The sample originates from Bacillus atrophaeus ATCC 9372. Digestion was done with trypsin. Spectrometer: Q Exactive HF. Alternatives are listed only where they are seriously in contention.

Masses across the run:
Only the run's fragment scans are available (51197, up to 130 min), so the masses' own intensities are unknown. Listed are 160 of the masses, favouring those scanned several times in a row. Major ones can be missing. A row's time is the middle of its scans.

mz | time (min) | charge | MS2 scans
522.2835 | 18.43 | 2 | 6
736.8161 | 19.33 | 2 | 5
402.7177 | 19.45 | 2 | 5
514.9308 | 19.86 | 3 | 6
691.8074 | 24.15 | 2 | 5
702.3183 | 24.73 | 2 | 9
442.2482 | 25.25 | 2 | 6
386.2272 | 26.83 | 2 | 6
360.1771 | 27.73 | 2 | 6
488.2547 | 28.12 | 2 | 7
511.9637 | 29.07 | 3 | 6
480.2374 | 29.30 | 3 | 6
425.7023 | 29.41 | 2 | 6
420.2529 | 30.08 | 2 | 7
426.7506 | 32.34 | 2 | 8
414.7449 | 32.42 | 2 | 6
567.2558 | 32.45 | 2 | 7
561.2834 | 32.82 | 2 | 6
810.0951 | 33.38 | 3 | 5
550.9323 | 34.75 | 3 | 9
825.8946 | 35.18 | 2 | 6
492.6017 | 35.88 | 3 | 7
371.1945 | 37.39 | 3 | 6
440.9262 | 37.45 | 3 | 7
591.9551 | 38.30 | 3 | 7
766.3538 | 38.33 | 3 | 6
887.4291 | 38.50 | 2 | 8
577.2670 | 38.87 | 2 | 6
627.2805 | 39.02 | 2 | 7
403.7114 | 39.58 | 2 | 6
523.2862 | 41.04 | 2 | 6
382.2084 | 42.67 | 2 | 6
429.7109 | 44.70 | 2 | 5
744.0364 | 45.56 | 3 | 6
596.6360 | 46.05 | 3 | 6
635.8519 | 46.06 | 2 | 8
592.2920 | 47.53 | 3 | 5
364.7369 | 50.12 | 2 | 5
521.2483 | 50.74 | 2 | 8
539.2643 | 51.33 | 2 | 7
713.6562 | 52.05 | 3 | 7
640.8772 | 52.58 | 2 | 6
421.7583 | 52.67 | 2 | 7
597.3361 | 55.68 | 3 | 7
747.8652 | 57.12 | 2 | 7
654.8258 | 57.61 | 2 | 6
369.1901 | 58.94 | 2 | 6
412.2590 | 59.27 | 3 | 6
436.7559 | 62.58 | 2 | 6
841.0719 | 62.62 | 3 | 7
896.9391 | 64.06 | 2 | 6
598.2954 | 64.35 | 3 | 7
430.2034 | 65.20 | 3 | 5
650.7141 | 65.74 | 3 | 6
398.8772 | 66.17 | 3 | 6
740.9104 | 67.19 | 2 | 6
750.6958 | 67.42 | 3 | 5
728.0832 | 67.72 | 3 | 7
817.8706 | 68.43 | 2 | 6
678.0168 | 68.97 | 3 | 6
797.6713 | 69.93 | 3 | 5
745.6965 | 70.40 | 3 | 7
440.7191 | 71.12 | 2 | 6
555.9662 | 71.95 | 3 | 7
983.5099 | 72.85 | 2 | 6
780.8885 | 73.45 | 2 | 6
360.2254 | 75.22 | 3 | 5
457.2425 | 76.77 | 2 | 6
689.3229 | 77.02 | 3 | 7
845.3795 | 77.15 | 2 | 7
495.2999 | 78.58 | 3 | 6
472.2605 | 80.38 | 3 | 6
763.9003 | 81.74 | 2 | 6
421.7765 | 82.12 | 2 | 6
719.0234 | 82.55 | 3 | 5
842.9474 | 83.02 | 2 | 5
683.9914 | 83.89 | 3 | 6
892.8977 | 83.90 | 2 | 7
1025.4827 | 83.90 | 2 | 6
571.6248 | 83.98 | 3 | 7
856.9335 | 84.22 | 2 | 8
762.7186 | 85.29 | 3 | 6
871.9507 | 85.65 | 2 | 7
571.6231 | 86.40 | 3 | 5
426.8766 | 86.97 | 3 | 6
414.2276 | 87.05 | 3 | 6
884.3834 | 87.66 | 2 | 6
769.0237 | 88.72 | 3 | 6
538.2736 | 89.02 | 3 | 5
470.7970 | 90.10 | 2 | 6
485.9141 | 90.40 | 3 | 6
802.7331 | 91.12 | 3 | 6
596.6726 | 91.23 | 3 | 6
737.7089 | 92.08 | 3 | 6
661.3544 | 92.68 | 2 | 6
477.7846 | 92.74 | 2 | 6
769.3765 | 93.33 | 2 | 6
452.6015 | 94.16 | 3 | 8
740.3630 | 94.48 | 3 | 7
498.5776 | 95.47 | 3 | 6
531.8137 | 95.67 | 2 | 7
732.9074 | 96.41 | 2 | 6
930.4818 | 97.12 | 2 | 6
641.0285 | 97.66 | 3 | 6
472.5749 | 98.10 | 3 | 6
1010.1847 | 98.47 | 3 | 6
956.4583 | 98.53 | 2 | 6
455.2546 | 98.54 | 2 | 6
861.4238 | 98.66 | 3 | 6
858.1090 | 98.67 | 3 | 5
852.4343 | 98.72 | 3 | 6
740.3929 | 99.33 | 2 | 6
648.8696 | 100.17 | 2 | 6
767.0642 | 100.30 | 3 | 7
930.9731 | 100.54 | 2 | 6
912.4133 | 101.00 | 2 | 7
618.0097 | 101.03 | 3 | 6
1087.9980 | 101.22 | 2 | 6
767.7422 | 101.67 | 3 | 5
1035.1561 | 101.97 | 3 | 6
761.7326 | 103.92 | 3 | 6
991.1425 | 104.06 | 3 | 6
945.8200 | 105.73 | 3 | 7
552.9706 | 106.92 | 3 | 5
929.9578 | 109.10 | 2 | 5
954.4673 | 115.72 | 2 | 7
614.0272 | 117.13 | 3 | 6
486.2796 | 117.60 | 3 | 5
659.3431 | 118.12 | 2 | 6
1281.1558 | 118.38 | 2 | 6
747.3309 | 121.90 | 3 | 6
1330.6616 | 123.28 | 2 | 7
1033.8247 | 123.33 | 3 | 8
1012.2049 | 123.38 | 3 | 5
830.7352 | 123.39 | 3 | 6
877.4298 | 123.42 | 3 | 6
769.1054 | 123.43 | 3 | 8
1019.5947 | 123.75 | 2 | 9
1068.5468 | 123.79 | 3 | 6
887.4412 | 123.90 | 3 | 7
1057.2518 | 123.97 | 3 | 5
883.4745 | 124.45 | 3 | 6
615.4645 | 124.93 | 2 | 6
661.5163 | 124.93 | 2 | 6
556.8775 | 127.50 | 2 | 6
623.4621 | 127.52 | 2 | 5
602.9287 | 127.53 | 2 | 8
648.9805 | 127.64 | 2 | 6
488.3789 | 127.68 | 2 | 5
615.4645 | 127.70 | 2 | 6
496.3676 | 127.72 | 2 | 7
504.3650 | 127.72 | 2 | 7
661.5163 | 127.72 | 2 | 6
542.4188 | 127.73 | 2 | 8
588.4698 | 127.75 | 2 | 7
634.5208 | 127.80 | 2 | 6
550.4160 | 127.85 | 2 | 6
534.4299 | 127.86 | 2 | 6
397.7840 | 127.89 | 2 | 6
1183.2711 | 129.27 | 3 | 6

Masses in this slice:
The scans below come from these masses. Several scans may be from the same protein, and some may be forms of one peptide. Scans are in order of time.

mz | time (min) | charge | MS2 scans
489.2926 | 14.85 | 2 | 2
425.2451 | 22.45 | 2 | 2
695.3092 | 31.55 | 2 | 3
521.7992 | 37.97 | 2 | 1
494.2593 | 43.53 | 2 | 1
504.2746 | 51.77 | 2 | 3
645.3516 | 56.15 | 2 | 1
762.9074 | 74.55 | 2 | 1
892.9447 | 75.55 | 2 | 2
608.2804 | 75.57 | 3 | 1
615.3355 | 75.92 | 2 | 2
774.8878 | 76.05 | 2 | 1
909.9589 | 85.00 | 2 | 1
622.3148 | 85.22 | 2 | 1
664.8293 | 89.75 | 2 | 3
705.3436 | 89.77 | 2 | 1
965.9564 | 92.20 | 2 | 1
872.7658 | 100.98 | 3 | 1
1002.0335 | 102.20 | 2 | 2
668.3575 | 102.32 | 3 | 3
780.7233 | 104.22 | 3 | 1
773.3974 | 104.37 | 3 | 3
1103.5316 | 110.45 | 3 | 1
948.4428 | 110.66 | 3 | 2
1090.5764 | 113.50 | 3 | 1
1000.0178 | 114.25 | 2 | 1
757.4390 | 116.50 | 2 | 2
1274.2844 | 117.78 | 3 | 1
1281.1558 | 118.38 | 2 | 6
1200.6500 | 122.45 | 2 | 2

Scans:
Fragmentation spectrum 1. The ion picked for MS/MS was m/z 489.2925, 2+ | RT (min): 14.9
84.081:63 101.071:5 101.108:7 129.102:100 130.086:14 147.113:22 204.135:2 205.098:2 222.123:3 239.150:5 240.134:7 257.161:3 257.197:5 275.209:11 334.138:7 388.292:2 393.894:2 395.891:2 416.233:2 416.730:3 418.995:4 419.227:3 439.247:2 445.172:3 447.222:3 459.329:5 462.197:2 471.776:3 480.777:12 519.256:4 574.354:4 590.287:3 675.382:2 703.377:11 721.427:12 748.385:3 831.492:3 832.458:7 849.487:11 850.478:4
Ions assigned: y1+ +K = 147.113, y2+ +K = 275.209, y3+ +I = 388.292, y4+ +A = 459.329, y5+ +D = 574.354, y6+ +F = 721.427, y7+ +Q = 849.487, b2+ +KQ = 257.161, b4+ +FD = 519.256, b5+ +A = 590.287, b6+ +I = 703.377, y1-H2O+ = 129.102, y1-NH3+ = 130.086, y2-H2O+ = 257.197, y7-NH3+ = 832.458, y7-NH3++ = 416.730, b2-H2O+ = 239.150, b2-NH3+ = 240.134, a1+ = 101.108, a6+ = 675.382, precursor-NH3++ = 480.777, FDA internal = 334.138, FDAI internal = 447.222, QFDA internal = 462.197, immonium K-NH3 = 84.081, immonium Q = 101.071
Interpretation: KQFDAIKK (very strong, 99%)
Protein: Pyruvate dehydrogenase E1 component subunit alpha (BATR1942_05060, A0ABN3Z841)

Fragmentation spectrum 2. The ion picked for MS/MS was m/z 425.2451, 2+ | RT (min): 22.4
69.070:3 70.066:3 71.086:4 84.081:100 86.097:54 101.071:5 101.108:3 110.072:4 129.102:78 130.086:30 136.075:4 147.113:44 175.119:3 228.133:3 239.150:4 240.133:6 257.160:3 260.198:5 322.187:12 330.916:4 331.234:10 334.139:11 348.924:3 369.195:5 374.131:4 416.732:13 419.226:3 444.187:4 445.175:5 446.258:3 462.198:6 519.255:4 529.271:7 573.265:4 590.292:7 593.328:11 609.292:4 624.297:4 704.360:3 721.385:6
Relative to scan 1, this peptide measures about 128.09 Da lighter. The peaks in common include that scan's b2+, b4+, b5+ and y1+. Shifted by that mass: that scan's y3+ to 260.198 (y2+ here), y4+ to 331.234 (y3+ here), y5+ to 446.258 (y4+ here), y6+ to 593.328 (y5+ here), y7+ to 721.385 (y6+ here).
Ions assigned: y1+ +K = 147.113, y2+ +I = 260.198, y3+ +A = 331.234, y4+ +D = 446.258, y5+ +F = 593.328, y6+ +Q = 721.385, b2+ +KQ = 257.160, b4+ +FD = 519.255, b5+ +A = 590.292, y1-H2O+ = 129.102, y1-NH3+ = 130.086, y6-NH3+ = 704.360, b2-H2O+ = 239.150, b2-NH3+ = 240.133, b5-NH3+ = 573.265, a1+ = 101.108, precursor-NH3++ = 416.732, FDA internal = 334.139, QFDA internal = 462.198, immonium K-NH3 = 84.081, immonium L/I = 86.097, immonium Q = 101.071
Interpretation: KQFDAIK (very strong, 99%)
Protein: Pyruvate dehydrogenase E1 component subunit alpha (BATR1942_05060, A0ABN3Z841)

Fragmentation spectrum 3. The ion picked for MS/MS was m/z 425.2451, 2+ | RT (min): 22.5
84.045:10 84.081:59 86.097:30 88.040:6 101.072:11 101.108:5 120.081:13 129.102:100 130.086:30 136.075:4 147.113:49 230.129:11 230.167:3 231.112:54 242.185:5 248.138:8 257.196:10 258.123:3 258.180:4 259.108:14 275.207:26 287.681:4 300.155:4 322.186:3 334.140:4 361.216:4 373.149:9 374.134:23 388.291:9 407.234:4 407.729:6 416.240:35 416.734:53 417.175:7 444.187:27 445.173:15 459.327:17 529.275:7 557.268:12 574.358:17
Compared with scan 1, the neutral mass is about 128.09 Da lighter. Recurring here: scan 1's y1+, y2+, y3+, y4+ and y5+.
Ions assigned: y1+ +K = 147.113, y2+ +K = 275.207, y3+ +I = 388.291, y4+ +A = 459.327, y4++ = 230.167, y5+ +D = 574.358, y5++ = 287.681, y6++ +F = 361.216, y1-H2O+ = 129.102, y1-NH3+ = 130.086, y2-H2O+ = 257.196, y2-NH3+ = 258.180, b2-H2O+ = 258.123, b2-NH3+ = 259.108, b3-H2O+ = 373.149, b3-NH3+ = 374.134, b4-H2O+ = 444.187, b4-NH3+ = 445.173, b5-H2O+ = 557.268, a1+ = 101.072, a2+ = 248.138, precursor-H2O++ = 416.240, precursor-NH3++ = 416.734, IK internal = 242.185, DAI internal = 300.155, FDA internal = 334.140, immonium Q-NH3 = 84.045, immonium K-NH3 = 84.081, immonium L/I = 86.097, immonium D = 88.040, immonium K = 101.108, immonium F = 120.081
Interpretation: QFDAIKK (very strong, 99%)
Protein: Pyruvate dehydrogenase E1 component subunit alpha (BATR1942_05060, A0ABN3Z841)

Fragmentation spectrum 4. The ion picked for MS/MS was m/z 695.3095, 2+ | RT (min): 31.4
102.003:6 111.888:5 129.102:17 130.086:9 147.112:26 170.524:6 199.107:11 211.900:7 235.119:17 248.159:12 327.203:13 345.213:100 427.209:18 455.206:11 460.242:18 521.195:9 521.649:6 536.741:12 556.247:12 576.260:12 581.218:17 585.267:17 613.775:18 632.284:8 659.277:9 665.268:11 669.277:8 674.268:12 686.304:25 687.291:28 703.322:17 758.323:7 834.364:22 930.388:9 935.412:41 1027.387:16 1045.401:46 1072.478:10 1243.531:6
Ions assigned: y1+ +K = 147.112, y2+ +T = 248.159, y3+ +P = 345.213, y4+ +D = 460.242, y6+ +GD = 632.284, y7+ +A = 703.322, y8+ +M = 834.364, y9+ +T = 935.412, y10+ +H = 1072.478, y10++ = 536.741, y11++ +P = 585.267, y12++ +G = 613.775, b4+ = 455.206, b5+ +T = 556.247, b6+ +M = 687.291, b7+ +A = 758.323, b9+ +GD = 930.388, b10+ +D = 1045.401, y1-H2O+ = 129.102, y1-NH3+ = 130.086, y3-H2O+ = 327.203, y11-H2O++ = 576.260, b6-H2O+ = 669.277, b10-H2O+ = 1027.387, a4+ = 427.209, precursor-H2O++ = 686.304, PT internal = 199.107, PH internal = 235.119
Interpretation: YGPHTMAGDDPTK (very strong, 99%)
Protein: Pyruvate dehydrogenase E1 component subunit alpha (BATR1942_05060, A0ABN3Z841)

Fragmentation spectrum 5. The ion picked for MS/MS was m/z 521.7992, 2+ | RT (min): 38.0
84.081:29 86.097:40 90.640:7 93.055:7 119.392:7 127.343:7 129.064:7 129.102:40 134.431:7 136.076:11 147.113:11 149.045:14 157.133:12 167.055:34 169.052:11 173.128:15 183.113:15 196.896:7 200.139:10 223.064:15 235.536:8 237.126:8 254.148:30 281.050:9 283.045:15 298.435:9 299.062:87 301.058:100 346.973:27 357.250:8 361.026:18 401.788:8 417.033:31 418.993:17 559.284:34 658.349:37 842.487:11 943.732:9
Ions assigned: y1+ +K = 147.113, y7+ = 559.284, y8+ +V = 658.349, y10+ +AI = 842.487, y1-H2O+ = 129.102, b2-H2O+ = 183.113, b3-H2O+ = 254.148, a2+ = 173.128, immonium K-NH3 = 84.081, immonium L/I = 86.097
Interpretation: VTAIVGPSGGGK (strong, 85%); else none of these (very weak, 15%)
Protein: Efflux transporter (ATP-binding and permease protein) (BATR1942_15315, A0ABM5M1D1)

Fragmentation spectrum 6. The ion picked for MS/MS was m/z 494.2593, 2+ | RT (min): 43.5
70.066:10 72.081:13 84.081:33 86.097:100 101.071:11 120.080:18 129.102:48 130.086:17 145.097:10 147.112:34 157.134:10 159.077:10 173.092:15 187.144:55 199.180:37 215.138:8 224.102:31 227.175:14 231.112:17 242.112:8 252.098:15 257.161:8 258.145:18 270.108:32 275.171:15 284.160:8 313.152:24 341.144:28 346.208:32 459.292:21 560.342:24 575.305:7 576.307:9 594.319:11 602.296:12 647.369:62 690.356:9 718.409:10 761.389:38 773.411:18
Ions assigned: y1+ +K = 147.112, y2+ +Q = 275.171, y3+ +A = 346.208, y4+ +I = 459.292, y5+ +T = 560.342, y6+ +S = 647.369, y7+ +A = 718.409, b3+ +(pyro)-QSA = 270.108, b4+ +A = 341.144, y1-H2O+ = 129.102, y1-NH3+ = 130.086, y2-H2O+ = 257.161, y2-NH3+ = 258.145, b3-H2O+ = 252.098, a3+ = 242.112, a4+ = 313.152, SA internal = 159.077, TI-CO internal = 187.144, TI internal = 215.138, immonium K-NH3 = 84.081, immonium L/I = 86.097, immonium Q = 101.071
Interpretation: (pyro)-QSAASTIAQK (very strong, 99%)
Protein: Pyruvate dehydrogenase E1 component subunit alpha (BATR1942_05060, A0ABN3Z841)

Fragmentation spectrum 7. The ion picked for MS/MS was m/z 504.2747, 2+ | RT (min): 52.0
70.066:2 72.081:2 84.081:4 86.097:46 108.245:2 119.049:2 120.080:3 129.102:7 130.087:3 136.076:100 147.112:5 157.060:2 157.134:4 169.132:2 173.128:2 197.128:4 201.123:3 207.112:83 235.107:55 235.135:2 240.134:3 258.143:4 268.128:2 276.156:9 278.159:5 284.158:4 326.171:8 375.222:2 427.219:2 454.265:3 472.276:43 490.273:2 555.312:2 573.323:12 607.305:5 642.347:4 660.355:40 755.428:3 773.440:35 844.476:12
Ions assigned: y1+ +K = 147.112, y2+ +E = 276.156, y3+ +V = 375.222, y4+ +P = 472.276, y5+ +T = 573.323, y6+ +S = 660.355, y7+ +I = 773.440, y8+ +A = 844.476, b2+ +YA = 235.107, y1-H2O+ = 129.102, y1-NH3+ = 130.087, y2-H2O+ = 258.143, y4-H2O+ = 454.265, y5-H2O+ = 555.312, y5-H2O++ = 278.159, y6-H2O+ = 642.347, y7-H2O+ = 755.428, a2+ = 207.112, PV-CO internal = 169.132, IS-CO internal = 173.128, PV internal = 197.128, IS internal = 201.123, PVE internal = 326.171, TPVE internal = 427.219, immonium P = 70.066, immonium V = 72.081, immonium K-NH3 = 84.081, immonium L/I = 86.097, immonium Y = 136.076
Interpretation: YAISTPVEK (very strong, 99%)
Protein: Pyruvate dehydrogenase E1 component subunit alpha (BATR1942_05060, A0ABN3Z841)

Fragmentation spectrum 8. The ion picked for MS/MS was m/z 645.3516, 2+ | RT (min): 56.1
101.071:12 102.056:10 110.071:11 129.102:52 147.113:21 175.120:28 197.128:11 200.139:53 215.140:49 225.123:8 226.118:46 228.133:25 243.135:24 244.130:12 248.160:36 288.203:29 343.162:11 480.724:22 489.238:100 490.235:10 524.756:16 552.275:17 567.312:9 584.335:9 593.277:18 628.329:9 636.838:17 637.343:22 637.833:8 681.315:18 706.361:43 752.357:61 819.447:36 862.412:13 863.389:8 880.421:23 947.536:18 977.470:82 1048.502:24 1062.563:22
Ions assigned: y1+ +K = 147.113, y2+ +T = 248.160, y5+ +SEE = 593.277, y6+ +I = 706.361, y7+ +I = 819.447, y8+ +K = 947.536, y9+ +D = 1062.563, b2+ +NL = 228.133, b3+ +D = 343.162, b5+ +KI = 584.335, y1-H2O+ = 129.102, b5-NH3+ = 567.312, a2+ = 200.139, precursor-NH3++ = 636.838, immonium E = 102.056, precursor-NH3++ M+1 = 637.343
Interpretation: NLDKIISEETK (very strong, 99%)
Protein: Cell shape-determining protein MreB (mreB, A0ABN3ZG78)
Looks chimeric with: EIAPQAEYVDR [z=2] - y1+ = 175.120, b2+ = 243.135, y4+ = 552.275, y5+ = 681.315, y6+ = 752.357, y7+ = 880.421, y8+ = 977.470, y9+ = 1048.502

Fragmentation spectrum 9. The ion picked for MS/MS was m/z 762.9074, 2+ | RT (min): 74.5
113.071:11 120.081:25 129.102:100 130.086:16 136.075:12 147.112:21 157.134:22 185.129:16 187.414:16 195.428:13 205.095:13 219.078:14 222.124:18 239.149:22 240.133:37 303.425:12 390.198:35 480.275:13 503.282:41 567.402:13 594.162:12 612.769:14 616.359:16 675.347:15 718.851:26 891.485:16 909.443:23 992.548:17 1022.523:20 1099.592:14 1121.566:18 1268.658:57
Ions assigned: y1+ +K = 147.112, y3+ +NE = 390.198, y4+ +L = 503.282, y5+ +I = 616.359, y7+ +FQ = 891.485, y8+ +T = 992.548, y9+ +E = 1121.566, y10+ +F = 1268.658, b7+ = 909.443, b8+ +I = 1022.523, y1-H2O+ = 129.102, y1-NH3+ = 130.086, b2-H2O+ = 239.149, b2-NH3+ = 240.133, immonium F = 120.081
Interpretation: KQFETFQILNEK (very strong, 99%)
Protein: Pyruvate dehydrogenase E1 component subunit alpha (BATR1942_05060, A0ABN3Z841)

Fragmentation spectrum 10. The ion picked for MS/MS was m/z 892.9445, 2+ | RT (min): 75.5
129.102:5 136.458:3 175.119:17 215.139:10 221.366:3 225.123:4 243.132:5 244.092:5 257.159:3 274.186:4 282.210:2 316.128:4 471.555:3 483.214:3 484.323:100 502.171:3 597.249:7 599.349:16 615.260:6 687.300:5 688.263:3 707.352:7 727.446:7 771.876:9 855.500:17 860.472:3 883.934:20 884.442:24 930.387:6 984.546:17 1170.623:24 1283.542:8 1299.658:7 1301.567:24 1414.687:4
Ions assigned: y1+ +R = 175.119, y2+ +V = 274.186, y4+ +PL = 484.323, y5+ +D = 599.349, y6+ +K = 727.446, y7+ +Q = 855.500, y8+ +E = 984.546, y9+ +W = 1170.623, y10+ +E = 1299.658, y11++ +N = 707.352, y12++ +E = 771.876, b2+ +EI = 243.132, b5+ +ENE = 615.260, b7+ +WE = 930.387, b10+ +QKD = 1301.567, y2-NH3+ = 257.159, b2-H2O+ = 225.123, b5-H2O+ = 597.249, b10-H2O+ = 1283.542, a2+ = 215.139, precursor-H2O++ = 883.934, precursor-NH3++ = 884.442, EN internal = 244.092, EW internal = 316.128
Interpretation: EIENEWEQKDPLVR (very strong, 99%)
Protein: Pyruvate dehydrogenase E1 component subunit alpha (BATR1942_05060, A0ABN3Z841)

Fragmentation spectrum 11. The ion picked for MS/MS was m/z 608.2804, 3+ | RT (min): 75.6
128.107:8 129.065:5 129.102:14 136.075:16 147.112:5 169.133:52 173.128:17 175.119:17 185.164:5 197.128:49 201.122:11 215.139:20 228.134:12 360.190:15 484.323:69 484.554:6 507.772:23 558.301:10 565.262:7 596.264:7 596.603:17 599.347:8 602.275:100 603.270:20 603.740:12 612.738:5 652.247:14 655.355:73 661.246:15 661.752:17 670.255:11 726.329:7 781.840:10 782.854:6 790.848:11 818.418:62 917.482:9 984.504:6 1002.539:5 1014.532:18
Ions assigned: y1+ +R = 175.119, y4+ +PLV = 484.323, y5+ +D = 599.347, y11++ = 726.329, y11+++ = 484.554, y12++ +E = 790.848, y13+++ +I = 565.262, b9++ = 612.738, b10++ +D = 670.255, y12-H2O++ = 781.840, b9-H2O++ = 603.740, b10-H2O++ = 661.246, b10-NH3++ = 661.752, a2+ = 215.139, precursor-H2O+++ = 602.275
Interpretation: EIENEWEQKDPLVR, carrying a calcium ion in place of two protons (+37.947 Da) at an undetermined site (weak, 40%); else none of these (weak, 60%)
Protein: Pyruvate dehydrogenase E1 component subunit alpha (BATR1942_05060, A0ABN3Z841), if the peptide is right

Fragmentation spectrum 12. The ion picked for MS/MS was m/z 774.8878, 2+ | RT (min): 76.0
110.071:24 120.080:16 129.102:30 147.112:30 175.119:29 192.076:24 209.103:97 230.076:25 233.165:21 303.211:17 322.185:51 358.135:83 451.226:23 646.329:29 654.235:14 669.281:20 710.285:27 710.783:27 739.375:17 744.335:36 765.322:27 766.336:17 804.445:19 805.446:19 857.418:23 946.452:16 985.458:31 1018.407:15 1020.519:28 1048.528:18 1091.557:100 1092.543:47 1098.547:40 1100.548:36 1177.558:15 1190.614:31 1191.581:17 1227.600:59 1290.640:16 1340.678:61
Ions assigned: y1+ +R = 175.119, y5+ = 744.335, y6+ +L = 857.418, y7+ +Q = 985.458, y8+ +L = 1098.547, y9+ +E = 1227.600, y10+ +L = 1340.678, y11++ +H = 739.375, b2+ +AH = 209.103, b3+ +L = 322.185, b4+ +E = 451.226, b7+ +LQL = 805.446, immonium H = 110.071
Interpretation: AHLELQLYEYNR (strong, 90%)
Protein: Nuclease inhibitor (BATR1942_08145, A0ABM5LXC5)

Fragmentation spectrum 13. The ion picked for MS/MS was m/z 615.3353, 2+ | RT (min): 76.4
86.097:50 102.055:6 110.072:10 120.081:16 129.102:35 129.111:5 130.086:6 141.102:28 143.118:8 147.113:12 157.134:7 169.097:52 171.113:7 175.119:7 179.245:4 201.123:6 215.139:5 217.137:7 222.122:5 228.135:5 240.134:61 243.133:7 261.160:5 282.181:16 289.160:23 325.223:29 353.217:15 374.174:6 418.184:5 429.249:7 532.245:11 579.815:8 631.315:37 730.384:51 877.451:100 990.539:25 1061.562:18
Ions assigned: y1+ +R = 175.119, y2+ +N = 289.160, y4+ +QN(deam) = 532.245, y5+ +V = 631.315, y6+ +V = 730.384, y7+ +F = 877.451, y8+ +I = 990.539, y9+ +A = 1061.562, y10++ +P = 579.815, b2+ +AP = 169.097, b3+ +A = 240.134, b4+ +I = 353.217, b3-H2O+ = 222.122, a2+ = 141.102, a4+ = 325.223, VQ internal = 228.135, IF internal = 261.160, PAI internal = 282.181, PAIF internal = 429.249, immonium L/I = 86.097, immonium F = 120.081
Interpretation: APAIFVVQN(deam)NR (moderate, 80%); else APAIFVVQ(deam)NNR (very weak, 15%)
Protein: Pyruvate dehydrogenase E1 component subunit alpha (BATR1942_05060, A0ABN3Z841)

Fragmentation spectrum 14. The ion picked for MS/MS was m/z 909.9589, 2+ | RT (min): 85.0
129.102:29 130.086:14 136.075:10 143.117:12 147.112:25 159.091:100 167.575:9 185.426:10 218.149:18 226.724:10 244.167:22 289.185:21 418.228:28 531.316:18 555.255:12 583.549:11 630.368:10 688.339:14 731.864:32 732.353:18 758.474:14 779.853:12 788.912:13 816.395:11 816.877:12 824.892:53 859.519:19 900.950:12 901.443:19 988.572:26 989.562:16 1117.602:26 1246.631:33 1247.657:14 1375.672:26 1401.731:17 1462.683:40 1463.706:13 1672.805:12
Ions assigned: y1+ +K = 147.112, y2+ +A = 218.149, y3+ +A = 289.185, y4+ +E = 418.228, y5+ +I = 531.316, y6+ +V = 630.368, y7+ +K = 758.474, y8+ +T = 859.519, y9+ +E = 988.572, y10+ +E = 1117.602, y11+ +E = 1246.631, y12+ +E = 1375.672, y12++ = 688.339, y13++ +S = 731.864, y14++ +W = 824.892, b15+ = 1672.805, y1-H2O+ = 129.102, y1-NH3+ = 130.086, y14-NH3++ = 816.395, b5-H2O+ = 555.255, a2+ = 143.117, precursor-H2O++ = 900.950, precursor-NH3++ = 901.443, immonium W = 159.091
Interpretation: GLWSEEEETKVIEAAK (very strong, 99%)
Protein: Pyruvate dehydrogenase E1 component subunit alpha (BATR1942_05060, A0ABN3Z841)

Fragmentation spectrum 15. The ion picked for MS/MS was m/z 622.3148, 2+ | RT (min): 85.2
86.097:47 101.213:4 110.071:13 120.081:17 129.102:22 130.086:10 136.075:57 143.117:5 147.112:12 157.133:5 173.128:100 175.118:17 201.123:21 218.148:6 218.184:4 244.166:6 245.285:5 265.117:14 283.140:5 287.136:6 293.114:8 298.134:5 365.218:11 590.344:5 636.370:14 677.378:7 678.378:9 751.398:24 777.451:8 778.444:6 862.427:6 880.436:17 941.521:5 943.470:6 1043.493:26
Ions assigned: y1+ +K = 147.112, y2+ +A = 218.148, y3+ +F = 365.218, y6+ +TGI = 636.370, y7+ +D = 751.398, y8+ +E = 880.436, y9+ +Y = 1043.493, b2+ +SI = 201.123, y1-H2O+ = 129.102, y1-NH3+ = 130.086, y8-H2O+ = 862.427, a2+ = 173.128, YE-CO internal = 265.117, YE internal = 293.114, immonium L/I = 86.097, immonium F = 120.081, immonium Y = 136.075
Interpretation: SIYEDTGIFAK (very strong, 99%)
Protein: Deoxyadenosine/deoxycytidine kinase (BATR1942_18680, A0ABM5M3I4)

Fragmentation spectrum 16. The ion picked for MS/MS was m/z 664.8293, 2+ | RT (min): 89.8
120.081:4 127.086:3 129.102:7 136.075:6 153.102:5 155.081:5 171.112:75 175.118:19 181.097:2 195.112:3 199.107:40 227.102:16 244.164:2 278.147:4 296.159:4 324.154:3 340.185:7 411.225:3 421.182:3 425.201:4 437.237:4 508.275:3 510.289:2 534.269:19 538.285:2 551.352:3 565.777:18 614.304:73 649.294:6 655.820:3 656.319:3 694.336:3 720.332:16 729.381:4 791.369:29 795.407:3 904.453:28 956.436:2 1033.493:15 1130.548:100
Ions assigned: y1+ +R = 175.118, y3+ +MD = 421.182, y4+ +I = 534.269, y5+ +D = 649.294, y6+ +A = 720.332, y7+ +A = 791.369, y8+ +L = 904.453, y9+ +E = 1033.493, y10+ +P = 1130.548, y10++ = 565.777, y11++ +P = 614.304, b2+ +TP = 199.107, b3+ +P = 296.159, b4+ +E = 425.201, b5+ +L = 538.285, b2-H2O+ = 181.097, b3-H2O+ = 278.147, a2+ = 171.112, a5+ = 510.289, precursor-H2O++ = 655.820, precursor-NH3++ = 656.319, PP internal = 195.112, PE internal = 227.102, PPE internal = 324.154, PEL internal = 340.185, PELA internal = 411.225, PPEL internal = 437.237, PPELA internal = 508.275
Interpretation: TPPELAADIMDR (very strong, 99%)
Protein: Cell shape-determining protein MreB (mreB, A0ABN3ZG78)

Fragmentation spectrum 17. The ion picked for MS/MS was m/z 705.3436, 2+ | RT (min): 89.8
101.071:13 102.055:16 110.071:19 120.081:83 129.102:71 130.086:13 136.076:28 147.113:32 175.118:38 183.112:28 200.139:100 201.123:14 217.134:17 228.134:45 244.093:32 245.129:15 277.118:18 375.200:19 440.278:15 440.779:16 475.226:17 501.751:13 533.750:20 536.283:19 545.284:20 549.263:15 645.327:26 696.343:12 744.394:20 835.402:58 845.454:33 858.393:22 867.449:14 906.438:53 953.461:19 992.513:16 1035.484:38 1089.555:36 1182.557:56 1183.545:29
Ions assigned: y1+ +R = 175.118, y8+ = 835.402, y9+ +A = 906.438, y10+ +E = 1035.484, y11+ +F = 1182.557, b2+ +NI = 228.134, b3+ +F = 375.200, a2+ = 200.139, precursor-H2O++ = 696.343, QD internal = 244.093, FE internal = 277.118, immonium Q = 101.071, immonium E = 102.055, immonium F = 120.081
Interpretation: NIFEAGGGFVQDR (strong, 90%)
Protein: Deoxyadenosine/deoxycytidine kinase (BATR1942_18680, A0ABM5M3I4)

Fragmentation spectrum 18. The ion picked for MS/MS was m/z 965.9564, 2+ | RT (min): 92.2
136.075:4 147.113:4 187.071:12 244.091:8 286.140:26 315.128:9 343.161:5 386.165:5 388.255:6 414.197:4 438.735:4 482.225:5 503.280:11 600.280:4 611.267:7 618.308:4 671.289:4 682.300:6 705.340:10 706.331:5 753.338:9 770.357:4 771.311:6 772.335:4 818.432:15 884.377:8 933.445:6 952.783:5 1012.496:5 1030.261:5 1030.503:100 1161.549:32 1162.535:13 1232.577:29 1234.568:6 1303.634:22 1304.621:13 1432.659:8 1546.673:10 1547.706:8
Ions assigned: y1+ +K = 147.113, y3+ +QL = 388.255, y4+ +D = 503.280, y5+ +D = 618.308, y6+ +S = 705.340, y7+ +L = 818.432, y8+ +D = 933.445, y9+ +P = 1030.503, y10+ +M = 1161.549, y11+ +A = 1232.577, y12+ +A = 1303.634, y13+ +E = 1432.659, b2+ +GE = 187.071, b3+ +V = 286.140, b8+ = 770.357, y9-H2O+ = 1012.496, b5-NH3+ = 482.225, b6-NH3+ = 611.267, b7-NH3+ = 682.300, b8-NH3+ = 753.338, b9-NH3+ = 884.377, NE internal = 244.091, NEA internal = 315.128, VNE internal = 343.161, NEAA internal = 386.165, VNEA internal = 414.197
Interpretation: GEVVNEAAMPDLSDDQLK (very strong, 99%)
Protein: Pyruvate dehydrogenase E1 component subunit alpha (BATR1942_05060, A0ABN3Z841)

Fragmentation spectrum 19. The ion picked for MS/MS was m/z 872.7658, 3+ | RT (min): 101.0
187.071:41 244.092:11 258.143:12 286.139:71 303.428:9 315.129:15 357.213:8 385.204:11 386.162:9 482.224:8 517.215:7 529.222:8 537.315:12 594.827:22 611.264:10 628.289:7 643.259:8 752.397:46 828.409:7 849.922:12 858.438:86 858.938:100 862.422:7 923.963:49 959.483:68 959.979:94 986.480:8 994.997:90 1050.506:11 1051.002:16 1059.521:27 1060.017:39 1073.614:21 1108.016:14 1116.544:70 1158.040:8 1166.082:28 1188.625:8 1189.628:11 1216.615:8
Relative to scan 18, the neutral mass is about 685.38 Da heavier. The peaks in common include that scan's b2+ and b3+. Shifted by that mass: that scan's y3+ to 1073.614 (y8+ here).
Ions assigned: y8+ = 1073.614, y8++ = 537.315, y9++ +D = 594.827, y12++ +LSD = 752.397, y14++ +PD = 858.438, y15++ +M = 923.963, y16++ +A = 959.483, y17++ +A = 994.997, y18++ +E = 1059.521, y19++ +N = 1116.544, y20++ +V = 1166.082, b2+ +GE = 187.071, b3+ +V = 286.139, b4+ +V = 385.204, b6+ +NE = 628.289, y14-NH3++ = 849.922, y17-NH3++ = 986.480, y18-H2O++ = 1050.506, y18-NH3++ = 1051.002, y19-NH3++ = 1108.016, b5-NH3+ = 482.224, b6-NH3+ = 611.264, a3+ = 258.143, a4+ = 357.213, NE internal = 244.092, NEA internal = 315.129, PDLSDD internal = 643.259, y14++ M+1 = 858.938, y16++ M+1 = 959.979, y18++ M+1 = 1060.017
Interpretation: GEVVNEAAMPDLSDDQLKELMRR (very strong, 99%)
Protein: Pyruvate dehydrogenase E1 component subunit alpha (BATR1942_05060, A0ABN3Z841)

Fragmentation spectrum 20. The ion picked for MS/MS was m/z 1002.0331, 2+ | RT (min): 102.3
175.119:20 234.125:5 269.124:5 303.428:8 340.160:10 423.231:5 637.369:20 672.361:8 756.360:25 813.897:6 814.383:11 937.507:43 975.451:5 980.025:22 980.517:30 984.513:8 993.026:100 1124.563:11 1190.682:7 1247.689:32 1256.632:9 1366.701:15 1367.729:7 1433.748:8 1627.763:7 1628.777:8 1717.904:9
Ions assigned: y1+ +R = 175.119, y3+ +TF = 423.231, y5+ +TL = 637.369, y10+ = 1190.682, y11+ +G = 1247.689, y13+ +GE = 1433.748, y16+ +AVN = 1717.904, y17++ +R = 937.507, b7+ = 756.360, b11+ = 1124.563, b13+ +IE = 1366.701, b2-NH3+ = 269.124, b3-NH3+ = 340.160, precursor-H2O++ = 993.026
Interpretation: ERAVNGEGPTLIETLTFR (very strong, 99%)
Protein: Pyruvate dehydrogenase E1 component subunit alpha (BATR1942_05060, A0ABN3Z841)

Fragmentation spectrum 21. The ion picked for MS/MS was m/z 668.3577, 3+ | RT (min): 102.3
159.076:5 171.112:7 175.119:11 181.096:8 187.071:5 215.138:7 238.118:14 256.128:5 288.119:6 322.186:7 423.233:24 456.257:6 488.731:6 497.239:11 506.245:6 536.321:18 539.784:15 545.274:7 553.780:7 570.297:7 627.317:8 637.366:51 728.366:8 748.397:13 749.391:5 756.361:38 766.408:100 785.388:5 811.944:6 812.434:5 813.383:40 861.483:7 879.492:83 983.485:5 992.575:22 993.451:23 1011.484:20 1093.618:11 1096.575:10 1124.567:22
Same neutral mass as scan 20, at another charge and at about the same time. The peaks in common include that scan's b7+, b11+, y1+, y3+ and y5+.
Ions assigned: y1+ +R = 175.119, y2+ +F = 322.186, y3+ +T = 423.233, y4+ +L = 536.321, y5+ +T = 637.366, y6+ +E = 766.408, y7+ +I = 879.492, y8+ +L = 992.575, y9+ +T = 1093.618, b4+ = 456.257, b5+ +N = 570.297, b6+ +G = 627.317, b7+ +E = 756.361, b8+ +G = 813.383, b10+ +PT = 1011.484, b10++ = 506.245, b11+ +L = 1124.567, y6-H2O+ = 748.397, y7-H2O+ = 861.483, b10-H2O++ = 497.239, b11-H2O++ = 553.780, a7+ = 728.366, a8+ = 785.388, a10+ = 983.485, a11+ = 1096.575, GE-CO internal = 159.076, AV internal = 171.112, GE internal = 187.071, TL internal = 215.138, GPT-H2O internal = 238.118, GPT internal = 256.128
Interpretation: ERAVNGEGPTLIETLTFR (very strong, 99%)
Protein: Pyruvate dehydrogenase E1 component subunit alpha (BATR1942_05060, A0ABN3Z841)

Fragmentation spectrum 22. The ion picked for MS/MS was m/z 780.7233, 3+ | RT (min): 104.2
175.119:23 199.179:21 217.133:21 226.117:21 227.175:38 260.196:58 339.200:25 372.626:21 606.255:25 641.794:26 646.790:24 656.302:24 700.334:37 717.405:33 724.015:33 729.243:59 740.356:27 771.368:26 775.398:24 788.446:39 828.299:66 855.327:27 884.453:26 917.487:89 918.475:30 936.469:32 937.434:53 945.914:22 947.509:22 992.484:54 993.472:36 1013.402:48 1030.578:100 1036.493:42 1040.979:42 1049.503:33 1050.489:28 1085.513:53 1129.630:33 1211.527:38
Ions assigned: y2+ +IK = 260.196, y6+ = 717.405, y7+ +A = 788.446, y8+ +E = 917.487, y9+ +I = 1030.578, y10+ +V = 1129.630, y15++ = 884.453, y17++ +SE = 992.484, y18++ +W = 1085.513, y18+++ = 724.015, b10+ = 1211.527, b10++ = 606.255, b18++ = 1040.979, b11-H2O++ = 646.790
Interpretation: GLWSEEEETKVIEAAKEEIK with a sodium ion in place of a proton (+21.982 Da); the site is not settled (weak, 40%); else none of these (weak, 60%)
Protein: Pyruvate dehydrogenase E1 component subunit alpha (BATR1942_05060, A0ABN3Z841), if the peptide is right

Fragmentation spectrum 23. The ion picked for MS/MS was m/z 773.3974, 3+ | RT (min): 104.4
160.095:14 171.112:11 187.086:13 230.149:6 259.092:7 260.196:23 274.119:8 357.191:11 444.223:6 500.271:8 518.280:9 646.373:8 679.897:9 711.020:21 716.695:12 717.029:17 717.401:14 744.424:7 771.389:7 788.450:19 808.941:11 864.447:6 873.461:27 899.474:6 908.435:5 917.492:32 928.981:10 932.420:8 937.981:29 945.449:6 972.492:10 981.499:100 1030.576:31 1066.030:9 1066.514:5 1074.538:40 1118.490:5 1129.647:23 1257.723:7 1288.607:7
Relative to scan 14, this peptide measures about 499.27 Da heavier. Moved by the same mass: that scan's y1+ to 646.373 (y5+ here), y3+ to 788.450 (y7+ here), y4+ to 917.492 (y8+ here), y5+ to 1030.576 (y9+ here), y6+ to 1129.647 (y10+ here).
Ions assigned: y2+ +IK = 260.196, y4+ +EE = 518.280, y5+ +K = 646.373, y7+ +AA = 788.450, y8+ +E = 917.492, y9+ +I = 1030.576, y10+ +V = 1129.647, y12++ +TK = 679.897, y13++ +E = 744.424, y14++ +E = 808.941, y15++ +E = 873.461, y16++ +E = 937.981, y17++ +S = 981.499, y18++ +W = 1074.538, y18+++ = 716.695, b2+ +GL = 171.112, b3+ +W = 357.191, b4+ +S = 444.223, b11+ = 1288.607, y4-H2O+ = 500.271, y8-H2O+ = 899.474, y15-H2O++ = 864.447, y16-H2O++ = 928.981, y17-H2O++ = 972.492, y18-NH3++ = 1066.030, TK internal = 230.149, EE internal = 259.092, WS internal = 274.119, y18+++ M+1 = 717.029
Interpretation: GLWSEEEETKVIEAAKEEIK (very strong, 99%)
Protein: Pyruvate dehydrogenase E1 component subunit alpha (BATR1942_05060, A0ABN3Z841)

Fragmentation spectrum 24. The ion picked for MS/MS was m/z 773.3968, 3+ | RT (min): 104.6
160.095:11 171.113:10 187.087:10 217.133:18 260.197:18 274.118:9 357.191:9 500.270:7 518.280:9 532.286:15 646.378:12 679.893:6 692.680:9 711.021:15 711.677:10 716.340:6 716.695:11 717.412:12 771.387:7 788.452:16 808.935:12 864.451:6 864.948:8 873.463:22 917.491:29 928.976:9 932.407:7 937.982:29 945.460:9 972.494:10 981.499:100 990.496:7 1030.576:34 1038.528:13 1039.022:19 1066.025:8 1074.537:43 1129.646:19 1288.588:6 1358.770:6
Same precursor as scan 23 and at about the same time. Shared peaks include scan 23's y10+, y12++, y14++, y15++, y16++, y17++, y18++ and y18+++.
Ions assigned: y2+ +IK = 260.197, y4+ +EE = 518.280, y5+ +K = 646.378, y6+ +A = 717.412, y7+ +A = 788.452, y8+ +E = 917.491, y9+ +I = 1030.576, y10+ +V = 1129.646, y12+ +TK = 1358.770, y12++ = 679.893, y14++ +EE = 808.935, y15++ +E = 873.463, y16++ +E = 937.982, y17++ +S = 981.499, y18++ +W = 1074.537, y18+++ = 716.695, b2+ +GL = 171.113, b3+ +W = 357.191, b11+ = 1288.588, y4-H2O+ = 500.270, y15-H2O++ = 864.451, y15-NH3++ = 864.948, y16-H2O++ = 928.976, y17-H2O++ = 972.494, y18-NH3++ = 1066.025, WS internal = 274.118
Interpretation: GLWSEEEETKVIEAAKEEIK (very strong, 99%)
Protein: Pyruvate dehydrogenase E1 component subunit alpha (BATR1942_05060, A0ABN3Z841)

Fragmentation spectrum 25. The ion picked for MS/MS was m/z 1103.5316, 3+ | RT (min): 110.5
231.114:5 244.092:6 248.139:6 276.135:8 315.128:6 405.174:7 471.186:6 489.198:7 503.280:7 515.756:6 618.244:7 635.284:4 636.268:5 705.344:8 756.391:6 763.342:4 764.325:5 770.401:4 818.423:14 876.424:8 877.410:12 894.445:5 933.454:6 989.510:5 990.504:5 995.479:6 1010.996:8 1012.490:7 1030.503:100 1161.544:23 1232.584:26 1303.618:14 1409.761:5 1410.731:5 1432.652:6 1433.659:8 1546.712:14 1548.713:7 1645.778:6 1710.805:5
Against scan 18, the neutral mass is about 1377.67 Da heavier. The peaks in common include scan 18's y6+, y7+, y8+, y9+, y10+, y11+, y12+ and y13+.
Ions assigned: y4+ = 503.280, y6+ +SD = 705.344, y7+ +L = 818.423, y8+ +D = 933.454, y9+ +P = 1030.503, y9++ = 515.756, y10+ +M = 1161.544, y11+ +A = 1232.584, y12+ +A = 1303.618, y13+ +E = 1432.652, y14+ +N = 1546.712, y15+ +V = 1645.778, b2+ +QF = 276.135, b3+ +E = 405.174, b7+ = 894.445, y9-H2O+ = 1012.490, b4-NH3+ = 489.198, b5-H2O+ = 635.284, b5-NH3+ = 636.268, b6-H2O+ = 763.342, b6-NH3+ = 764.325, b7-H2O+ = 876.424, b7-NH3+ = 877.410, b8-H2O+ = 989.510, b8-NH3+ = 990.504, a2+ = 248.139, NE internal = 244.092, NEA internal = 315.128, y13+ M+1 = 1433.659
Interpretation: QFETFQILNEKGEVVNEAAMPDLSDDQLK (strong, 90%)
Protein: Pyruvate dehydrogenase E1 component subunit alpha (BATR1942_05060, A0ABN3Z841)

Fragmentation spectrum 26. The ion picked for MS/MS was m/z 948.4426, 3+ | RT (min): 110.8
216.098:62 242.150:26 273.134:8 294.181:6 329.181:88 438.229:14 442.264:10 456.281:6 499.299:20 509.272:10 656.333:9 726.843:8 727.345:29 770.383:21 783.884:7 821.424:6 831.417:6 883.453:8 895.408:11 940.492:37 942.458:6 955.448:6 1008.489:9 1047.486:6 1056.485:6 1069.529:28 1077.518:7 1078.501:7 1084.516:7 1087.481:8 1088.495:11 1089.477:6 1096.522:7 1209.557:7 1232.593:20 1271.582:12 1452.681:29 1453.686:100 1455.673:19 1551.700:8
Ions assigned: y4+ = 438.229, y5+ +A = 509.272, y6+ +F = 656.333, y7+ +N = 770.383, y8+ +I = 883.453, y9+ +G = 940.492, y10+ +E = 1069.529, y11+ +Y = 1232.593, y14+ +GDF = 1551.700, b3+ +AVA = 242.150, b5+ +IT = 456.281, b12+ = 1077.518, GAS internal = 216.098
Interpretation: AVAITYTGDGGASQGDFYEGINFAGAYK (strong, 90%)
Protein: Pyruvate dehydrogenase E1 component subunit alpha (BATR1942_05060, A0ABN3Z841)

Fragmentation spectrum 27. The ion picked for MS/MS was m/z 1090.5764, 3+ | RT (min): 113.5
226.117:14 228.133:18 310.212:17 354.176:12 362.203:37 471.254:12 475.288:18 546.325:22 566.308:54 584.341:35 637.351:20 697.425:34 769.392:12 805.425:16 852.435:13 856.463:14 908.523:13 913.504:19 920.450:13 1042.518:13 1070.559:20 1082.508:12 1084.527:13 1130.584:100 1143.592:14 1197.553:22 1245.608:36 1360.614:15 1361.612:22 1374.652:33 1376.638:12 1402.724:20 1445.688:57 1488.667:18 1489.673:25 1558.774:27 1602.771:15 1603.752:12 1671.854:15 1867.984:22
Ions assigned: y4+ = 362.203, y5+ +I = 475.288, y6+ +A = 546.325, y8+ +C(cam)V = 805.425, y9+ +D = 920.450, y11+ +PL = 1130.584, y12+ +D = 1245.608, y13+ +E = 1374.652, y14+ +A = 1445.688, y15+ +I = 1558.774, y16+ +L = 1671.854, y18+ +PV = 1867.984, b2+ +NL = 228.133, b4+ +DK = 471.254, b5+ +I = 584.341, b6+ +I = 697.425, b8+ +SE = 913.504, b10+ +ET = 1143.592, b12+ +KM = 1402.724, b15++ +PVL = 856.463, b19++ = 1070.559, PVL internal = 310.212
Interpretation: NLDKIISEETKMPVLIAEDPLDC(cam)VAIGTGK (very strong, 99%)
Protein: Cell shape-determining protein MreB (mreB, A0ABN3ZG78)

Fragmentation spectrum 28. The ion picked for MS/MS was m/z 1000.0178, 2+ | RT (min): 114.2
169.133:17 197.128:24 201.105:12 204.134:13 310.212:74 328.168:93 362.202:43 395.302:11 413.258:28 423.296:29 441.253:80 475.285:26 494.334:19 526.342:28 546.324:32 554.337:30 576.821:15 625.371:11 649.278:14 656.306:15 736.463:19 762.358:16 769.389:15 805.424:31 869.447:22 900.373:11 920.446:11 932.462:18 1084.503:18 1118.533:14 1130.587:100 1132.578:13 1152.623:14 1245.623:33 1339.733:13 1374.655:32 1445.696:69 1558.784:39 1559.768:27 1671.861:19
Compared with scan 27, the neutral mass is about 1270.69 Da lighter. Shared peaks include scan 27's y8+, y9+, y11+, y12+, y13+, y14+, y15+ and y16+.
Ions assigned: y2+ +GK = 204.134, y4+ +GT = 362.202, y5+ +I = 475.285, y6+ +A = 546.324, y8+ +C(cam)V = 805.424, y9+ +D = 920.446, y11+ +PL = 1130.587, y12+ +D = 1245.623, y13+ +E = 1374.655, y14+ +A = 1445.696, y15+ +I = 1558.784, y16+ +L = 1671.861, b3+ +MPV = 328.168, b4+ +L = 441.253, b5+ +I = 554.337, b6+ +A = 625.371, b8+ +ED = 869.447, a2+ = 201.105, a4+ = 413.258, a5+ = 526.342, PV-CO internal = 169.133, PV internal = 197.128, PVL internal = 310.212, PVLI internal = 423.296, PVLIA internal = 494.334, PLDC(cam)VA internal = 656.306
Interpretation: MPVLIAEDPLDC(cam)VAIGTGK (very strong, 99%)
Protein: Cell shape-determining protein MreB (mreB, A0ABN3ZG78)

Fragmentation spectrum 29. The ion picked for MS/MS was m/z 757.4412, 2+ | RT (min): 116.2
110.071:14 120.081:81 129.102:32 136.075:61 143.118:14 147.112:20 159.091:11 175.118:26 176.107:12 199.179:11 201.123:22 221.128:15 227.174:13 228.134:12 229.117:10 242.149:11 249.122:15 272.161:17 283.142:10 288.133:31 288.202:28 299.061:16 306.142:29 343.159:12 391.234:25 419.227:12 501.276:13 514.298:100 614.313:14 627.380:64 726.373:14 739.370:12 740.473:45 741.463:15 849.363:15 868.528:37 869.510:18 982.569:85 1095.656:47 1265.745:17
Ions assigned: y1+ +R = 175.118, y2+ +I = 288.202, y4+ +PE = 514.298, y5+ +L = 627.380, y6+ +I = 740.473, y7+ +Q = 868.528, y8+ +N = 982.569, y9+ +L = 1095.656, y11+ +GL = 1265.745, b2+ +FT = 249.122, b3+ +G = 306.142, b4+ +L = 419.227, b3-H2O+ = 288.133, a2+ = 221.128, a4+ = 391.234, LL-CO internal = 199.179, LL internal = 227.174, LN internal = 228.134, QI internal = 242.149, TGL internal = 272.161, immonium F = 120.081
Interpretation: FTGLLNQILPEIR (very strong, 99%)
Protein: Efflux transporter (ATP-binding and permease protein) (BATR1942_15315, A0ABM5M1D1)

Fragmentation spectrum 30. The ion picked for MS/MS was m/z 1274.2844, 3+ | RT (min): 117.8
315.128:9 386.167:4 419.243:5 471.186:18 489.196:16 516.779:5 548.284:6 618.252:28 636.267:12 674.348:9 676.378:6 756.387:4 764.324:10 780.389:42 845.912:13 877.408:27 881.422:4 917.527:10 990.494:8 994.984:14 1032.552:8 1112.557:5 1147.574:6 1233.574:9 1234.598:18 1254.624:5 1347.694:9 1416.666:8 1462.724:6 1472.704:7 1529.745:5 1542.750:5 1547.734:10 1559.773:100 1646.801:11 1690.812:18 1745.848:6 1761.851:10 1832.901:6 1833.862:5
Ions assigned: y3+ +LMR = 419.243, y4+ +E = 548.284, y5+ +K = 676.378, y7+ +QL = 917.527, y8+ +D = 1032.552, y8++ = 516.779, y9+ +D = 1147.574, y10+ +S = 1234.598, y11+ +L = 1347.694, y11++ = 674.348, y12+ +D = 1462.724, y13+ +P = 1559.773, y13++ = 780.389, y14+ +M = 1690.812, y14++ = 845.912, y15+ +A = 1761.851, y15++ = 881.422, y16+ +A = 1832.901, y26++ = 1472.704, b4+ = 489.196, b5+ +F = 636.267, b6+ +Q = 764.324, b7+ +I = 877.408, b8+ +L = 990.494, b10+ +NE = 1233.574, b13+ +KGE = 1547.734, b14+ +V = 1646.801, b15+ +V = 1745.848, b17++ +NE = 994.984, y13-NH3+ = 1542.750, b4-H2O+ = 471.186, b5-H2O+ = 618.252, b13-H2O+ = 1529.745, NEA internal = 315.128, NEAA internal = 386.167
Interpretation: (pyro)-QFETFQILNEKGEVVNEAAMPDLSDDQLKELMR (very strong, 99%)
Protein: Pyruvate dehydrogenase E1 component subunit alpha (BATR1942_05060, A0ABN3Z841)

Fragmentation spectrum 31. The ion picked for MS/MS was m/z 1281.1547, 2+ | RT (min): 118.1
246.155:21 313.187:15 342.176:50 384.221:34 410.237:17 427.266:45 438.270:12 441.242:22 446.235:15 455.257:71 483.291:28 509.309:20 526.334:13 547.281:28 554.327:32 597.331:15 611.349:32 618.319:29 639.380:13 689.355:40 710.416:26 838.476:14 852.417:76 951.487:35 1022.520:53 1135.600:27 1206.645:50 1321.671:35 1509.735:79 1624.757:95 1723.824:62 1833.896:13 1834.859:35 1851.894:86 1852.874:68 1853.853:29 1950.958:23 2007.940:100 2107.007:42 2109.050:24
Ions assigned: y2+ +AR = 246.155, y4+ +AE = 446.235, y5+ +T = 547.281, y6+ +A = 618.319, y7+ +A = 689.355, y8+ +Y = 852.417, y9+ +V = 951.487, y10+ +A = 1022.520, y11+ +L = 1135.600, y12+ +A = 1206.645, y13+ +D = 1321.671, y15+ +GM = 1509.735, y16+ +D = 1624.757, y17+ +V = 1723.824, y18+ +Q = 1851.894, y19+ +V = 1950.958, b5+ = 342.176, b6+ +I = 455.257, b7+ +V = 554.327, b8+ +G = 611.349, b9+ +V = 710.416, b10+ +Q = 838.476, y18-NH3+ = 1834.859, a6+ = 427.266, a7+ = 526.334, AAGI internal = 313.187, VGVQ internal = 384.221
Interpretation: AAAAGIVGVQVDGMDALAVYAATAEAR (very strong, 99%)
Protein: Pyruvate dehydrogenase E1 component subunit alpha (BATR1942_05060, A0ABN3Z841)

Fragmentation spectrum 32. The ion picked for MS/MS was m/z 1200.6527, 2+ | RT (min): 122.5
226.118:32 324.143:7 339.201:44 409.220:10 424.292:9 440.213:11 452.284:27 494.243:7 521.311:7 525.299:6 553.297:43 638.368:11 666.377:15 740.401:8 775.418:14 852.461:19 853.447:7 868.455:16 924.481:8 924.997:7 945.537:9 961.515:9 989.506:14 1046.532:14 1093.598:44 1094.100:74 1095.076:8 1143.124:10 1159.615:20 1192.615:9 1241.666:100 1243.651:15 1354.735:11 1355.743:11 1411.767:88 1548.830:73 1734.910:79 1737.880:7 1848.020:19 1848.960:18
Ions assigned: y3+ +FSR = 409.220, y6+ +AFL = 740.401, y7+ +Q = 868.455, y10+ +PLY = 1241.666, y11+ +L = 1354.735, y12+ +G = 1411.767, y13+ +H = 1548.830, y14+ +W = 1734.910, y15+ +I = 1848.020, y18++ +PQL = 1093.598, y19++ +V = 1143.124, b4+ = 440.213, b5+ +L = 553.297, b6+ +I = 666.377, b7+ +W = 852.461, b8+ +H = 989.506, b9+ +G = 1046.532, b10+ +L = 1159.615, a5+ = 525.299, a8+ = 961.515, PQ internal = 226.118, WH internal = 324.143, PQL internal = 339.201, PQLI internal = 452.284, PQLIW internal = 638.368, PQLIWH internal = 775.418, y18++ M+1 = 1094.100, y11+ M+1 = 1355.743
Interpretation: DVPQLIWHGLPLYQAFLFSR (very strong, 99%)
Protein: Pyruvate dehydrogenase E1 component subunit alpha (BATR1942_05060, A0ABN3Z841)

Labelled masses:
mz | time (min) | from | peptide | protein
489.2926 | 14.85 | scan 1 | KQFDAIKK | Pyruvate dehydrogenase E1 component subunit alpha (A0ABN3Z841)
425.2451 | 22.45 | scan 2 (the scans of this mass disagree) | KQFDAIK | Pyruvate dehydrogenase E1 component subunit alpha (A0ABN3Z841)
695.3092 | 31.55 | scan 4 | YGPHTMAGDDPTK | Pyruvate dehydrogenase E1 component subunit alpha (A0ABN3Z841)
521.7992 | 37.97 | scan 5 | VTAIVGPSGGGK | Efflux transporter (ATP-binding and permease protein) (A0ABM5M1D1)
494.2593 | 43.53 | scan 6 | (pyro)-QSAASTIAQK | Pyruvate dehydrogenase E1 component subunit alpha (A0ABN3Z841)
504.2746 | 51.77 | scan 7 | YAISTPVEK | Pyruvate dehydrogenase E1 component subunit alpha (A0ABN3Z841)
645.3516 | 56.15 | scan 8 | NLDKIISEETK | mreB
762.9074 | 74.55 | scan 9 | KQFETFQILNEK | Pyruvate dehydrogenase E1 component subunit alpha (A0ABN3Z841)
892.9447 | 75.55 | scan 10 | EIENEWEQKDPLVR | Pyruvate dehydrogenase E1 component subunit alpha (A0ABN3Z841)
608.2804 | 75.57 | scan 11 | EIENEWEQKDPLVR plus a calcium ion in place of two protons (+37.947 Da), site not determined (only a guess) | Pyruvate dehydrogenase E1 component subunit alpha (A0ABN3Z841), if the peptide is right
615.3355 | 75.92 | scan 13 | APAIFVVQN(deam)NR (site uncertain) | Pyruvate dehydrogenase E1 component subunit alpha (A0ABN3Z841)
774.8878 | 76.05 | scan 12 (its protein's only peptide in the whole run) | AHLELQLYEYNR | Nuclease inhibitor (A0ABM5LXC5) (rests on one peptide)
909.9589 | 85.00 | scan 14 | GLWSEEEETKVIEAAK | Pyruvate dehydrogenase E1 component subunit alpha (A0ABN3Z841)
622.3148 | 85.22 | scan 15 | SIYEDTGIFAK | Deoxyadenosine/deoxycytidine kinase (A0ABM5M3I4)
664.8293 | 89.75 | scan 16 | TPPELAADIMDR | mreB
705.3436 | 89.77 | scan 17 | NIFEAGGGFVQDR | Deoxyadenosine/deoxycytidine kinase (A0ABM5M3I4)
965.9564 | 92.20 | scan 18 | GEVVNEAAMPDLSDDQLK | Pyruvate dehydrogenase E1 component subunit alpha (A0ABN3Z841)
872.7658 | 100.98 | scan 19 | GEVVNEAAMPDLSDDQLKELMRR | Pyruvate dehydrogenase E1 component subunit alpha (A0ABN3Z841)
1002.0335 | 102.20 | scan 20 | ERAVNGEGPTLIETLTFR | Pyruvate dehydrogenase E1 component subunit alpha (A0ABN3Z841)
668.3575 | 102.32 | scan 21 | ERAVNGEGPTLIETLTFR | Pyruvate dehydrogenase E1 component subunit alpha (A0ABN3Z841)
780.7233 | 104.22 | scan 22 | GLWSEEEETKVIEAAKEEIK with a sodium ion in place of a proton (+21.982 Da); the site is not settled (only a guess) | Pyruvate dehydrogenase E1 component subunit alpha (A0ABN3Z841), if the peptide is right
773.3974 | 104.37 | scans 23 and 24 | GLWSEEEETKVIEAAKEEIK | Pyruvate dehydrogenase E1 component subunit alpha (A0ABN3Z841)
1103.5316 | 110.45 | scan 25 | QFETFQILNEKGEVVNEAAMPDLSDDQLK | Pyruvate dehydrogenase E1 component subunit alpha (A0ABN3Z841)
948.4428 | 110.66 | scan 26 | AVAITYTGDGGASQGDFYEGINFAGAYK | Pyruvate dehydrogenase E1 component subunit alpha (A0ABN3Z841)
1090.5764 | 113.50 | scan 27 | NLDKIISEETKMPVLIAEDPLDC(cam)VAIGTGK | mreB
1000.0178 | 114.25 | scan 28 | MPVLIAEDPLDC(cam)VAIGTGK | mreB
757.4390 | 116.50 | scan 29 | FTGLLNQILPEIR | Efflux transporter (ATP-binding and permease protein) (A0ABM5M1D1)
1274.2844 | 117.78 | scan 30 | (pyro)-QFETFQILNEKGEVVNEAAMPDLSDDQLKELMR | Pyruvate dehydrogenase E1 component subunit alpha (A0ABN3Z841)
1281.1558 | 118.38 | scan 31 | AAAAGIVGVQVDGMDALAVYAATAEAR | Pyruvate dehydrogenase E1 component subunit alpha (A0ABN3Z841)
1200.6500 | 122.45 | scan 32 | DVPQLIWHGLPLYQAFLFSR | Pyruvate dehydrogenase E1 component subunit alpha (A0ABN3Z841)

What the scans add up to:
- Scans 1, 2, 3, 4, 6, 7, 9, 10, 13, 14, 18, 19, 20, 21, 23, 24, 25, 26, 30, 31 and 32: 19 peptides of Pyruvate dehydrogenase E1 component subunit alpha (BATR1942_05060, A0ABN3Z841). These scans cover residues 14-55, 107-126, 168-283, 288-301 and 310-329 of its 371 residues. Scans 11 and 22 may belong here too.
- Scans 5 and 29: 2 peptides of Efflux transporter (ATP-binding and permease protein) (BATR1942_15315, A0ABM5M1D1). These scans cover residues 202-214 and 369-380 of its 589 residues.
- Scans 8, 16, 27 and 28: 4 peptides of Cell shape-determining protein MreB (mreB, A0ABN3ZG78). These scans cover residues 271-282 and 295-324 of its 337 residues.
- Scans 15 and 17: 2 peptides of Deoxyadenosine/deoxycytidine kinase (BATR1942_18680, A0ABM5M3I4). These scans cover residues 76-99 of its 217 residues.